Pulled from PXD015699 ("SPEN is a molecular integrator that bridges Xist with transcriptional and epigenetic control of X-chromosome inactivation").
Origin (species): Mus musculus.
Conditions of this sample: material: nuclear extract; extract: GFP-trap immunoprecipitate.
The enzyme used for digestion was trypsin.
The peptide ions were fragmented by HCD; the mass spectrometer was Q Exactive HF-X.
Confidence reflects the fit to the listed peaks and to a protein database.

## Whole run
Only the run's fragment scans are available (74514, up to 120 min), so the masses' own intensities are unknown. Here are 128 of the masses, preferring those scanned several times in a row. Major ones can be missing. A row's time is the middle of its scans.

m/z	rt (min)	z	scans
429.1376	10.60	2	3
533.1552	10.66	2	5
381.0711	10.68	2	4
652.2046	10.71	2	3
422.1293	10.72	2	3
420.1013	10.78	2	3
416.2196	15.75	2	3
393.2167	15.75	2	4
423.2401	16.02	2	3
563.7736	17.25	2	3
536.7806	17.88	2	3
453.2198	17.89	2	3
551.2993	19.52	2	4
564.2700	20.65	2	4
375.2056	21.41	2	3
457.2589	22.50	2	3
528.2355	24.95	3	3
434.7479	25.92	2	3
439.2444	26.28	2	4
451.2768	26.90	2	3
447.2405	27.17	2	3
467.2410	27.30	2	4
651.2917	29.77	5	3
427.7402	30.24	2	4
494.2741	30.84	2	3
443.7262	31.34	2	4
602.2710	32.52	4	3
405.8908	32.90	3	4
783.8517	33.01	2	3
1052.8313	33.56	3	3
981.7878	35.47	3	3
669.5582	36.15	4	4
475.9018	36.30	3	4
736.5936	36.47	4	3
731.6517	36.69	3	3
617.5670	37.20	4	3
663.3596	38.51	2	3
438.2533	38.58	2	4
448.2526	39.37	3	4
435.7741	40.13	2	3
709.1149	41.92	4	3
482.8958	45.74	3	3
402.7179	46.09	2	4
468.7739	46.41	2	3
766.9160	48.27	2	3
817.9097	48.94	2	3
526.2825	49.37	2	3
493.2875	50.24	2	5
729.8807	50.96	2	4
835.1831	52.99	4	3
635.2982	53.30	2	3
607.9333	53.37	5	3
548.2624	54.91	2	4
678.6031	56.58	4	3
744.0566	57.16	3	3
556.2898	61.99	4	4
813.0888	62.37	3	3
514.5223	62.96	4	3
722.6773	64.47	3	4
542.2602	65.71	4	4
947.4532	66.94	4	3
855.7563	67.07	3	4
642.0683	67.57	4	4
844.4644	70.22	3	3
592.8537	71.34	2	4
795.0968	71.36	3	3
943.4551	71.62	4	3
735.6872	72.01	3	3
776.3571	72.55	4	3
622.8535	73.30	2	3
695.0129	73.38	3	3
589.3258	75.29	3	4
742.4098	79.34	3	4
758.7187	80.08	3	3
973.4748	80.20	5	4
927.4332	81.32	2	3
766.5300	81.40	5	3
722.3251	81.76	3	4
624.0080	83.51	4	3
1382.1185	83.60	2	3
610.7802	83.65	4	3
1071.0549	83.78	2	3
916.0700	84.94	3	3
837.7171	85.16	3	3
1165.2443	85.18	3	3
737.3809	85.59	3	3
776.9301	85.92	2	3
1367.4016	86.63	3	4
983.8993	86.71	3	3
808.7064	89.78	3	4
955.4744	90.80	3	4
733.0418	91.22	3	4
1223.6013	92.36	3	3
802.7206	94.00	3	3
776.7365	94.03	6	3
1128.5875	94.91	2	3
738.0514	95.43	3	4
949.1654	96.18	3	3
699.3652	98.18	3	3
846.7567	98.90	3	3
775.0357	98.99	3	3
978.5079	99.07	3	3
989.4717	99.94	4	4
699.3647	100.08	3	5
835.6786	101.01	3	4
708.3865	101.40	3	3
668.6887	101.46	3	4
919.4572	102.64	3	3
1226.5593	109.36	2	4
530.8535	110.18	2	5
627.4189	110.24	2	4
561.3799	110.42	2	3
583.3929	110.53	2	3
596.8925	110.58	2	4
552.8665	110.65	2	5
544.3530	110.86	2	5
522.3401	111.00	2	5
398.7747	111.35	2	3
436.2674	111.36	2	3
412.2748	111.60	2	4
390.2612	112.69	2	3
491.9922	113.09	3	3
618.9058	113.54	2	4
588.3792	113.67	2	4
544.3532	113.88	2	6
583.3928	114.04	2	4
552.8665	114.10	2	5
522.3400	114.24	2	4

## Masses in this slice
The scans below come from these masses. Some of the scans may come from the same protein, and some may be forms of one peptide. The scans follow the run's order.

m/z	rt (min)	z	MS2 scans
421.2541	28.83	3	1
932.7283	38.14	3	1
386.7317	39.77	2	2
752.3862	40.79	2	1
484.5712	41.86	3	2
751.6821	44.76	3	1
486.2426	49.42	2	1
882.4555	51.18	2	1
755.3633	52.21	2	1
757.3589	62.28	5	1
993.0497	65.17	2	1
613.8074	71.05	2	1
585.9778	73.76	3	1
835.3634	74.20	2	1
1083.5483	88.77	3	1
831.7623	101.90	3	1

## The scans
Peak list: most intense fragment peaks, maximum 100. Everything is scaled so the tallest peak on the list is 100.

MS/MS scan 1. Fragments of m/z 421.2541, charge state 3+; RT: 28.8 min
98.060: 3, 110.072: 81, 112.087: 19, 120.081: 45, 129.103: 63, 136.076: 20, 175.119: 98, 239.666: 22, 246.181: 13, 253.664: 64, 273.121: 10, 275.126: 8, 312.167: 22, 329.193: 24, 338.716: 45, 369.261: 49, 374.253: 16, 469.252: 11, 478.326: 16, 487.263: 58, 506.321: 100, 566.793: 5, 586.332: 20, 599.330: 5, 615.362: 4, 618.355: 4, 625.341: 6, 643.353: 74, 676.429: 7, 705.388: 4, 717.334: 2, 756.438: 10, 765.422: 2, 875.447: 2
Assignments:
y1	175.12
y3	329.19
y5	487.26
y6	586.33
y7	643.35
y8	756.44
b3	369.26
b4	506.32
b4²⁺	253.66
b6	676.43
b6²⁺	338.72
y3-NH3	312.17
y5-H2O	469.25
y7-H2O	625.34
a4	478.33
imm. H	110.07
imm. R-NH3	112.09
Interpretation: RVIHLGVGTPGR (confidence 99%)
Source protein: Protein CMSS1 (Cmss1, Q9CZT6)

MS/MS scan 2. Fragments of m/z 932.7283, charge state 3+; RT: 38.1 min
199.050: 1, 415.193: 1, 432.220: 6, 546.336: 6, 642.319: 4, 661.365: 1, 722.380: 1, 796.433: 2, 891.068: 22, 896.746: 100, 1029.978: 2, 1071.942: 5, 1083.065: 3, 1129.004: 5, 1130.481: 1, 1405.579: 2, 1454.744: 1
Assignments: nothing assigned
Interpretation: no peptide assigned

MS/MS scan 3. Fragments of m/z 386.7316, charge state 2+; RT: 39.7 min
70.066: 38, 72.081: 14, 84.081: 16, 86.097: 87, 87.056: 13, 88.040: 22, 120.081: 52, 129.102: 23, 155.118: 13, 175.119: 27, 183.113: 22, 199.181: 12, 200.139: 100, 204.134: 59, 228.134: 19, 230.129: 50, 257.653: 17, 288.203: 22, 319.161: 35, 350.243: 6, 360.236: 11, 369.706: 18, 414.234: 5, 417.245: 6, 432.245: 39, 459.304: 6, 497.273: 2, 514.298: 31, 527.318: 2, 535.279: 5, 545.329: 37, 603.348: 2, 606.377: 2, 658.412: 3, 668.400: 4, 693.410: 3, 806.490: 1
Assignments:
y3	319.16
y4	432.25
y5	545.33
b2	228.13
y1-H2O	129.10
y4-H2O	414.23
y5-H2O	527.32
a2	200.14
imm. K-NH3	84.08
imm. L/I	86.10
imm. N	87.06
imm. D	88.04
Interpretation: LNLIGDK (confidence 50%)
Source protein: Translation machinery-associated protein 16 (Tma16, Q9CR02), if the peptide is right

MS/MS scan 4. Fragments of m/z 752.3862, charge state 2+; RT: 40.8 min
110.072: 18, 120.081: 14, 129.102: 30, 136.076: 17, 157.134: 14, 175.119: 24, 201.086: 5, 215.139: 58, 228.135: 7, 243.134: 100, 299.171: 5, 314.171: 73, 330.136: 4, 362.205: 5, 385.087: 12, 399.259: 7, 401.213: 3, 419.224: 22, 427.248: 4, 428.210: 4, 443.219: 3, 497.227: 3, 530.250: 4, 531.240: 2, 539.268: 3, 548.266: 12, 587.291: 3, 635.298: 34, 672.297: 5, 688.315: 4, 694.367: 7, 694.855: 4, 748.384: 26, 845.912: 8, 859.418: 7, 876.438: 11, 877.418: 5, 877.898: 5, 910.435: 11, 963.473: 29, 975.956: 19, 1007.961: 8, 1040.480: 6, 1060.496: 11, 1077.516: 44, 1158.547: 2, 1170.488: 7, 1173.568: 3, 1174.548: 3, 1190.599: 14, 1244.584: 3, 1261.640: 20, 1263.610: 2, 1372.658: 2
Assignments:
y3	362.21
y4	419.22
y5	548.27
y6	635.30
y7	748.38
y8	876.44
y9	963.47
y10	1077.52
y11	1190.60
y12	1261.64
b2	243.13
b3	314.17
y1-H2O	129.10
y4-H2O	401.21
y5-NH3	531.24
y8-NH3	859.42
y10-NH3	1060.50
y11-NH3	1173.57
y11-NH3²⁺	587.29
y13-H2O	1372.66
a2	215.14
internal EA	201.09
internal LN	228.14
internal ALN	299.17
Interpretation: LEALNSQLSEGSQK (confidence 99%)
Source protein: Meiotic nuclear division protein 1 homolog (Mnd1, Q8K396)

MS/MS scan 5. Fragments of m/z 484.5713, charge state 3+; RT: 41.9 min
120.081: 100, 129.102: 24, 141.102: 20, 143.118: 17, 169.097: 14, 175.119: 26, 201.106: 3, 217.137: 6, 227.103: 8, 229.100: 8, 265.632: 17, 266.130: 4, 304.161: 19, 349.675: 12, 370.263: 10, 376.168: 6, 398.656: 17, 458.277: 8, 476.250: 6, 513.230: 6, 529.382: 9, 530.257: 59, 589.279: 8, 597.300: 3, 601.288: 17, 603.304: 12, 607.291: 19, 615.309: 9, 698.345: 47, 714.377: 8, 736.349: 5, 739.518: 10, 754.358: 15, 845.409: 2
Assignments:
y1	175.12
y2	304.16
y4	530.26
y4²⁺	265.63
y5	601.29
y6	698.35
y6²⁺	349.68
y7	845.41
b4	476.25
b5	607.29
b6	754.36
y4-NH3	513.23
b5-H2O	589.28
b6-H2O	736.35
internal PA-CO	141.10
internal PA	169.10
internal PM-CO	201.11
internal PE	227.10
internal PM	229.10
internal PMF	376.17
imm. F	120.08
Interpretation: KSYPMFPAPEER (confidence 99%)
Source protein: Cleavage and polyadenylation specificity factor subunit 2 (Cpsf2, O35218)

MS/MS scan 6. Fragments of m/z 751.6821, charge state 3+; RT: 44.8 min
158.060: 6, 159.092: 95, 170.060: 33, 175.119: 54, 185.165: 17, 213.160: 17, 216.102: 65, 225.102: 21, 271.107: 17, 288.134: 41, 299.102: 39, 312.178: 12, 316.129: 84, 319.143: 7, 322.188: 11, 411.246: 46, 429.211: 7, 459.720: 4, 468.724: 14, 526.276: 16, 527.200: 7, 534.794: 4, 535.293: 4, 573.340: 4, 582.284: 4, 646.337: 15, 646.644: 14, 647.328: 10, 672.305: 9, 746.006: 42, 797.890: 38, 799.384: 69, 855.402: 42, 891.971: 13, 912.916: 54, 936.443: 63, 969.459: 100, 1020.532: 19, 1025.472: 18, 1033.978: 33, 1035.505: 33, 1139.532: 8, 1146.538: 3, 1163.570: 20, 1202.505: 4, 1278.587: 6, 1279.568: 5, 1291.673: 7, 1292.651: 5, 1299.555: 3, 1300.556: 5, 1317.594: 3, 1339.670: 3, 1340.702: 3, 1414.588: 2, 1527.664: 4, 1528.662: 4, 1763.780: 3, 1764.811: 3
Assignments:
y1	175.12
y2	312.18
y3	411.25
y4	526.28
y6	799.38
y7	936.44
y7²⁺	468.72
y8	1035.51
y9	1163.57
y9²⁺	582.28
y10	1291.67
y10²⁺	646.34
y13²⁺	797.89
y14²⁺	855.40
y15²⁺	912.92
y16²⁺	969.46
y16³⁺	646.64
y17²⁺	1033.98
b2	316.13
b3	429.21
b11	1317.59
y7-H2O²⁺	459.72
y9-NH3	1146.54
y17-NH3²⁺	1025.47
a2	288.13
parent-NH3³⁺	746.01
imm. W	159.09
Interpretation: WELDDSSEKQVHSWDVHR (confidence 99%)
Source protein: Nuclear pore complex protein Nup133 (Nup133, Q8R0G9)

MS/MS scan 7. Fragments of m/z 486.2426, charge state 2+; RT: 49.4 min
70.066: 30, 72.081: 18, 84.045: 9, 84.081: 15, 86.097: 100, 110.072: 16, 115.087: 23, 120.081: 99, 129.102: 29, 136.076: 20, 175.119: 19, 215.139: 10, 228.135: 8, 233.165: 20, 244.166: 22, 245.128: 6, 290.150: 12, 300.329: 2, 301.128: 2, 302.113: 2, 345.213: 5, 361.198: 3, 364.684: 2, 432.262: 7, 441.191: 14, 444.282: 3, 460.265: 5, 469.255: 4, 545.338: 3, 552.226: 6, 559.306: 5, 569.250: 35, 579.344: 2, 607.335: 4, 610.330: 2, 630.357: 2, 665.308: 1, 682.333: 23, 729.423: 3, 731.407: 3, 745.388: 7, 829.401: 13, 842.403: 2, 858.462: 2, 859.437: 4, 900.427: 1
Assignments:
y1	175.12
y3	441.19
y4	569.25
y5	682.33
y6	829.40
b3	290.15
y4-NH3	552.23
y5-NH3	665.31
a2	115.09
imm. Q-NH3	84.05
imm. L/I	86.10
imm. F	120.08
imm. Y	136.08
Interpretation: AAFLQYCR (confidence 99%)
Source protein: Nuclear pore complex protein Nup133 (Nup133, Q8R0G9)
Probable co-eluting peptide: LNWDVTPK, 2+, precursor 486.76. Ions: b2 228.14, y2 244.17, y3 345.21, y4 444.28, y5 559.31, y6 745.39

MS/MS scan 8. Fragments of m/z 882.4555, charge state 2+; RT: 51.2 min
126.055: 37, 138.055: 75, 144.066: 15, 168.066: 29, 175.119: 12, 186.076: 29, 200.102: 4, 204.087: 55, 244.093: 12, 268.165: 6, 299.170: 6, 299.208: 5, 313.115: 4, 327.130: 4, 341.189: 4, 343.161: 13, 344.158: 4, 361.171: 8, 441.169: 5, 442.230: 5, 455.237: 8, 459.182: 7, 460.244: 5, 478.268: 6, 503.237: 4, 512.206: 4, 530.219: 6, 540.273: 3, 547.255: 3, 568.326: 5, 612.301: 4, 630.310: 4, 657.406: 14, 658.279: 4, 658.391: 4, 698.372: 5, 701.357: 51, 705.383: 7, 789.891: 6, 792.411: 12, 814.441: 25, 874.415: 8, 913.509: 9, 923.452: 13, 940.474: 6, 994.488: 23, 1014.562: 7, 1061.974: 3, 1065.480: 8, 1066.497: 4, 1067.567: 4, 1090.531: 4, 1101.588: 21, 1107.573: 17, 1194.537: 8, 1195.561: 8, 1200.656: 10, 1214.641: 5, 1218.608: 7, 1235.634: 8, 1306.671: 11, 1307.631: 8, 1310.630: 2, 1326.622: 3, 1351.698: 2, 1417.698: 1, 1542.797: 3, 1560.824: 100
Assignments:
y1	175.12
y7	701.36
y8	814.44
y9	913.51
y11	1101.59
y12	1200.66
b4	361.17
b5	460.24
b3-H2O	244.09
b4-H2O	343.16
b5-H2O	442.23
b7-H2O	630.31
ox HexNAc fragment	138.06
ox HexNAc fragment	144.07
ox HexNAc-2H2O	168.07
ox HexNAc-H2O	186.08
ox HexNAc	204.09
Y0	1560.82
internal LPG	268.17
Interpretation: SSSVVSTVLPGPSSTR with O-linked sugar of composition HexNAc1 (+203.079 Da); the site is not settled (confidence 90%)
Source protein: SEC24 homolog B, COPII coat complex component (Sec24b, Q80ZX0)

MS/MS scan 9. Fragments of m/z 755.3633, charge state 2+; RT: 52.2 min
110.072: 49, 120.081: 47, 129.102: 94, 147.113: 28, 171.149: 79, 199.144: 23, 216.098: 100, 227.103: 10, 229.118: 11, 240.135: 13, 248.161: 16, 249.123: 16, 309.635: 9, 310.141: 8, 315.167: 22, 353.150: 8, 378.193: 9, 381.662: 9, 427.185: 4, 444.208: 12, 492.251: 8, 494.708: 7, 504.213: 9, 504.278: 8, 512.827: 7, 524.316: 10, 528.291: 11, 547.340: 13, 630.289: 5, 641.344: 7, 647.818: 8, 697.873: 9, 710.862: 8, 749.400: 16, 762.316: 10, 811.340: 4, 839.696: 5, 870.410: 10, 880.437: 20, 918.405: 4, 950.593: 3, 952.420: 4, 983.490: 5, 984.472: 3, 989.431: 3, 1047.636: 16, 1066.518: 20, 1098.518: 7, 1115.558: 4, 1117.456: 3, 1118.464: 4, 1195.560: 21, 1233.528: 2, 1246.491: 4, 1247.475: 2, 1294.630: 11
Assignments:
y4	547.34
y6	749.40
y7	880.44
y8	1066.52
y9	1195.56
y10	1294.63
y10²⁺	647.82
b2	216.10
b3	315.17
b4	444.21
b5	630.29
b4-NH3	427.19
Interpretation: SQVEWMSDKLMR (confidence 99%)
Source protein: Cleavage and polyadenylation specificity factor subunit 2 (Cpsf2, O35218)

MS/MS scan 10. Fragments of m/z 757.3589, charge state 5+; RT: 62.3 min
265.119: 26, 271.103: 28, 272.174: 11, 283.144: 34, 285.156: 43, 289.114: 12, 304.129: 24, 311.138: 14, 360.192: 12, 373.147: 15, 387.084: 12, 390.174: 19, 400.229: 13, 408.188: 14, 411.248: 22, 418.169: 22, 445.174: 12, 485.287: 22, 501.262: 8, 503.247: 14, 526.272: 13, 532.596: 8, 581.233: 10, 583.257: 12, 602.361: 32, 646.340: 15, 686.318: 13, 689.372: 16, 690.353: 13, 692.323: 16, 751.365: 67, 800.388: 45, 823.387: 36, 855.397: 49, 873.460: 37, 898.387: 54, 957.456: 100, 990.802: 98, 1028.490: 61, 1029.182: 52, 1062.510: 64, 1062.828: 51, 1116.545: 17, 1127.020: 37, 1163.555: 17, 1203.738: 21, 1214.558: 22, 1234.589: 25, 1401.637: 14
Against scan 6, this peptide measures about 1529.73 Da heavier. Recurring here: scan 6's y3, y4, y9, y10²⁺ and y14²⁺.
Assignments:
y3	411.25
y4	526.27
y9	1163.56
y10²⁺	646.34
y12³⁺	503.25
y14²⁺	855.40
y18²⁺	1127.02
y20²⁺	1234.59
y20³⁺	823.39
y25³⁺	990.80
y26³⁺	1028.49
y28³⁺	1116.55
b4	289.11
b4-H2O	271.10
b5-H2O	418.17
b6-H2O	581.23
Interpretation: GGSSFYTLTSSNISKWELDDSSEKQVHSWDVHR (confidence 90%)
Source protein: Nuclear pore complex protein Nup133 (Nup133, Q8R0G9)

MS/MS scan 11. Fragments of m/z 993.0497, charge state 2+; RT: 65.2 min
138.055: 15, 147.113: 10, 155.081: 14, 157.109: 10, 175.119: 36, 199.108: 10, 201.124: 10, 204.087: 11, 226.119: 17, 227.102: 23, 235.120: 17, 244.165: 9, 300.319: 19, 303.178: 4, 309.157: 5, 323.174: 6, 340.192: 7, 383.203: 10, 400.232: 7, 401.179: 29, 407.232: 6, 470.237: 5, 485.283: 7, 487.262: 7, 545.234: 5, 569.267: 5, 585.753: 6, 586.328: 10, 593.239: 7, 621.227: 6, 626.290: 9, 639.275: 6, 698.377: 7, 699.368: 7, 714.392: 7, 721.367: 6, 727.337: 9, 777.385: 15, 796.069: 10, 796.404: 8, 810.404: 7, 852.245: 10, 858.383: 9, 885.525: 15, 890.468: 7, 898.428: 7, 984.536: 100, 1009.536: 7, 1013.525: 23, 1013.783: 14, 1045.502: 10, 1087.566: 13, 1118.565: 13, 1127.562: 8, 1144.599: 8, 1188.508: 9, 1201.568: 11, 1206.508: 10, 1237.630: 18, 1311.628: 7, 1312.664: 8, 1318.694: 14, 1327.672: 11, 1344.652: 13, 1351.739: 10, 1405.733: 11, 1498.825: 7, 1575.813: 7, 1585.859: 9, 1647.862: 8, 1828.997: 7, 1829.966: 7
Assignments:
y1	175.12
y3	303.18
y4	400.23
y5	487.26
y11	1144.60
y19	1829.00
b15	1498.83
b16	1585.86
y1-H2O	157.11
y4-NH3	383.20
y5-NH3	470.24
y10-NH3	1013.53
y11-NH3	1127.56
y15-NH3²⁺	721.37
parent-NH3²⁺	984.54
internal PAG	226.12
Interpretation: RGLSLGSAVNSPVLFSPAGR (confidence 90%)
Source protein: Nuclear pore complex protein Nup133 (Nup133, Q8R0G9)

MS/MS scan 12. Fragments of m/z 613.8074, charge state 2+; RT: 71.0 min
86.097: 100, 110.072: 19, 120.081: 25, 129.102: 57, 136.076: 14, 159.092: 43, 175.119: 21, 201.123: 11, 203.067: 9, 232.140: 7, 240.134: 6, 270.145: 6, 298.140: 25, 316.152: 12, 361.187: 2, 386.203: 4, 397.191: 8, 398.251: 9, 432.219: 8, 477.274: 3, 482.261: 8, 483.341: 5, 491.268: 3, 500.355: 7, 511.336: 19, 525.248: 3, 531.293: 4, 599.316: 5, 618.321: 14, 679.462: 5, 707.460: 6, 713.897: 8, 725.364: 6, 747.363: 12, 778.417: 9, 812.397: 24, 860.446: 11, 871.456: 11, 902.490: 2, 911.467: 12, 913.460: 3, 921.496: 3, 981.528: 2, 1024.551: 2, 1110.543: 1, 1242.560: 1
Assignments:
y3	397.19
y4	525.25
y6	725.36
y7	812.40
y8	911.47
y9	1024.55
b2	203.07
b3	316.15
y1-H2O	129.10
b3-H2O	298.14
imm. L/I	86.10
imm. F	120.08
Interpretation: DSLVSSLQFCK (confidence 99%)
Source protein: Cleavage and polyadenylation specificity factor subunit 2 (Cpsf2, O35218)

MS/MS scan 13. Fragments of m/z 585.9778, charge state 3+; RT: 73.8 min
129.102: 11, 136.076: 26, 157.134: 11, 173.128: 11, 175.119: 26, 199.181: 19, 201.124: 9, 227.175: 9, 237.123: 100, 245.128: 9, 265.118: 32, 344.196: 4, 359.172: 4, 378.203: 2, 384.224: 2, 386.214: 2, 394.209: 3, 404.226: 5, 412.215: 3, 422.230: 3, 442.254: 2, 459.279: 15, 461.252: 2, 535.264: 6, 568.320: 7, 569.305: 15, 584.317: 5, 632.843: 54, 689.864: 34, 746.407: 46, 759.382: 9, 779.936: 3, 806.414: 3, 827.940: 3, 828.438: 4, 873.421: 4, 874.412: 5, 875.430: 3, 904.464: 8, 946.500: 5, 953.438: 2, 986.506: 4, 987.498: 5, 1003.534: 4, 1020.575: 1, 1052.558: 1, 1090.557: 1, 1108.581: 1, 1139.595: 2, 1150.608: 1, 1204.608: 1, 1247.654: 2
Assignments:
y1	175.12
y3	459.28
y5²⁺	344.20
y7²⁺	461.25
y9²⁺	584.32
y10²⁺	632.84
y11²⁺	689.86
y12²⁺	746.41
y13²⁺	827.94
b2	265.12
b3	378.20
y3-NH3	442.25
y8-NH3	1003.53
y9-NH3	1150.61
y10-NH3	1247.65
b8-H2O	904.46
a2	237.12
internal PF	245.13
internal NPF	359.17
imm. Y	136.08
y13²⁺ 13C	828.44
Interpretation: TYINPFVSFIDQRR (confidence 99%)
Source protein: SEC24 homolog B, COPII coat complex component (Sec24b, Q80ZX0)

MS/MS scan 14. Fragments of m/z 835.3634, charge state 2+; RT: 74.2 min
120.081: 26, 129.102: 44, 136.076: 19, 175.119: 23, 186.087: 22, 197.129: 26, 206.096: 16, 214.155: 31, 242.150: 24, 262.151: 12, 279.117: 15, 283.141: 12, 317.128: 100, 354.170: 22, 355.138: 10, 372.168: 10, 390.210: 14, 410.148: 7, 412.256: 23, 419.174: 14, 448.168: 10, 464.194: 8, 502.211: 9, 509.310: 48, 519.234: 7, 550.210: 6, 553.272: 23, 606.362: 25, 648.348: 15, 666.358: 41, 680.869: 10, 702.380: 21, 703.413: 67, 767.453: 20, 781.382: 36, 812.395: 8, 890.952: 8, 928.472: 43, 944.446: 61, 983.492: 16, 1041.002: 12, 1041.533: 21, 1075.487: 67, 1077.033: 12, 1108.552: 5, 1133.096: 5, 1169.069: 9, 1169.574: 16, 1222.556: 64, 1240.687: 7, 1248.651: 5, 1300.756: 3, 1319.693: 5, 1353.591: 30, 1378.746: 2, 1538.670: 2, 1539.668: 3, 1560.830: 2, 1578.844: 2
Assignments:
y1	175.12
y2	262.15
y3	390.21
y4	553.27
y5	666.36
y6	781.38
y7	944.45
y8	1075.49
y9	1222.56
y10	1353.59
y12	1538.67
b3	317.13
b4	448.17
y5-H2O	648.35
internal GQ	186.09
internal MF	279.12
internal GQMF	464.19
imm. F	120.08
imm. Y	136.08
y12 13C	1539.67
Interpretation: MGQMFMYDLYQSR (confidence 99%)
Source protein: Cleavage and polyadenylation specificity factor subunit 2 (Cpsf2, O35218)

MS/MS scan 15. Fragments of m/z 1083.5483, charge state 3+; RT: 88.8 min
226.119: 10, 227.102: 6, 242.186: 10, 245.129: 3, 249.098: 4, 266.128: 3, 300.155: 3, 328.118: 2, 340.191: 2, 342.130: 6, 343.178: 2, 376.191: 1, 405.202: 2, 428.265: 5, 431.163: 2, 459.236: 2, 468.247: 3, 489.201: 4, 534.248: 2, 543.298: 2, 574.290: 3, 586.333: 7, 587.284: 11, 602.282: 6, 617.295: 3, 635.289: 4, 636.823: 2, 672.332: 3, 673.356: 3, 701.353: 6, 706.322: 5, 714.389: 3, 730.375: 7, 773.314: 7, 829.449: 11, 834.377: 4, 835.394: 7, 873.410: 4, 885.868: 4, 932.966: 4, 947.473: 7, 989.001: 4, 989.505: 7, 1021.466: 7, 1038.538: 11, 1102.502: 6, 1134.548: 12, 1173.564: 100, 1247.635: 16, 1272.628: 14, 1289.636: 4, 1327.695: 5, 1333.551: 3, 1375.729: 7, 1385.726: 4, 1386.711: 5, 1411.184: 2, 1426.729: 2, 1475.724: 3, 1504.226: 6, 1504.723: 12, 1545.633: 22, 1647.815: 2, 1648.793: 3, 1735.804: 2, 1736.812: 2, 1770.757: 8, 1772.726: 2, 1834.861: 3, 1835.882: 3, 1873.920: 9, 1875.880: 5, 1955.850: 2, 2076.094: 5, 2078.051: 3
Assignments:
y3	405.20
y4	534.25
y5	635.29
y6	706.32
y7	834.38
y8	947.47
y10	1173.56
y10²⁺	587.28
y11	1272.63
y11²⁺	636.82
y12	1385.73
y14	1647.82
y16	1873.92
y24²⁺	1411.18
y25²⁺	1504.23
b2	242.19
b3	428.27
b4	543.30
b5	672.33
b6	835.39
b8	1021.47
b9	1134.55
b10	1247.64
b11	1375.73
b16²⁺	989.00
b17	2076.09
b17²⁺	1038.54
internal PE	227.10
internal GEI	300.16
internal PED	342.13
internal PELQ	468.25
internal PEDF	489.20
internal PEDFL	602.28
internal PEDFLV	701.35
b16²⁺ 13C	989.51
y25²⁺ 13C	1504.72
Interpretation: IKWDEYGEIIKPEDFLVPELQATEEEK (confidence 99%)
Source protein: Cleavage and polyadenylation specificity factor subunit 2 (Cpsf2, O35218)

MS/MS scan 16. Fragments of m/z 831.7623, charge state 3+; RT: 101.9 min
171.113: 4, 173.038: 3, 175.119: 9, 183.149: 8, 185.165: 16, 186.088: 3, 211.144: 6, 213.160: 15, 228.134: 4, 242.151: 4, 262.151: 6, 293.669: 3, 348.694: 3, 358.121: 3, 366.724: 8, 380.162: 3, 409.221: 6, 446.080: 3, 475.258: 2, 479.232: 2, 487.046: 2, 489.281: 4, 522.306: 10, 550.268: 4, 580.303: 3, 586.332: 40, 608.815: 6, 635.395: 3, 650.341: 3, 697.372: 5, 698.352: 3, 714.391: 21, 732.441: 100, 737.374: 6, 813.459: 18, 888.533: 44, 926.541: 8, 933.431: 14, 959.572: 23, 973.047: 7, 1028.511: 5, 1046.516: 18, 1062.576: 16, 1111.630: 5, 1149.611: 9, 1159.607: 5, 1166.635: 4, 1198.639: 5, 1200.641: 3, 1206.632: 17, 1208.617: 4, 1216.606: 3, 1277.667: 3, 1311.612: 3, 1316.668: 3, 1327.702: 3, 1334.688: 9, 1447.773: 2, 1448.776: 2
Assignments:
y1	175.12
y2	262.15
y3	409.22
y4	522.31
y5	635.40
y6	732.44
y6²⁺	366.72
y8	888.53
y9	959.57
y10	1062.58
y11	1149.61
y12	1206.63
y13	1277.67
y14	1334.69
y15	1447.77
b2	213.16
b4	475.26
b9	933.43
b10	1046.52
b11	1159.61
y14-H2O	1316.67
b10-H2O	1028.51
a2	185.17
internal GI	171.11
internal PI-CO	183.15
internal QG	186.09
internal PI	211.14
internal AGV	228.13
internal LGA	242.15
y15 13C	1448.78
Interpretation: IVFDTQGDGILGAGSCAGVPILFSR (confidence 99%)
Source protein: Nuclear pore complex protein Nup133 (Nup133, Q8R0G9)

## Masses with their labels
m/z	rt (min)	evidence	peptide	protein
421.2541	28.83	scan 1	RVIHLGVGTPGR	Cmss1
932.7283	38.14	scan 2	not assigned	-
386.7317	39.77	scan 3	LNLIGDK (only a guess)	Tma16, if the peptide is right
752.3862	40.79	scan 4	LEALNSQLSEGSQK	Mnd1
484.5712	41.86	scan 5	KSYPMFPAPEER	Cpsf2
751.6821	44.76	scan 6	WELDDSSEKQVHSWDVHR	Nup133
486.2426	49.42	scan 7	AAFLQYCR	Nup133
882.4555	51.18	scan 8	SSSVVSTVLPGPSSTR plus O-linked sugar of composition HexNAc1 (+203.079 Da), site not determined	Sec24b
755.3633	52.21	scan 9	SQVEWMSDKLMR	Cpsf2
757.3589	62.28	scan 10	GGSSFYTLTSSNISKWELDDSSEKQVHSWDVHR	Nup133
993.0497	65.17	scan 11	RGLSLGSAVNSPVLFSPAGR	Nup133
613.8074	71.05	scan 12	DSLVSSLQFCK	Cpsf2
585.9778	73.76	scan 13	TYINPFVSFIDQRR	Sec24b
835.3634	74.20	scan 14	MGQMFMYDLYQSR	Cpsf2
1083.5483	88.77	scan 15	IKWDEYGEIIKPEDFLVPELQATEEEK	Cpsf2
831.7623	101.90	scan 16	IVFDTQGDGILGAGSCAGVPILFSR	Nup133

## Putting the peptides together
- Scans 5, 9, 12, 14 and 15: 5 peptides of Cleavage and polyadenylation specificity factor subunit 2 (Cpsf2, O35218). These scans cover residues 93-105, 282-293, 459-497 and 612-622 of its 782 residues.
- Scans 6, 7, 10, 11 and 16: 5 peptides of Nuclear pore complex protein Nup133 (Nup133, Q8R0G9). These scans cover residues 34-53, 281-313, 441-465 and 523-530 of its 1155 residues.
- Scans 8 and 13: 2 peptides of SEC24 homolog B, COPII coat complex component (Sec24b, Q80ZX0). These scans cover residues 299-314 and 593-606 of its 1251 residues.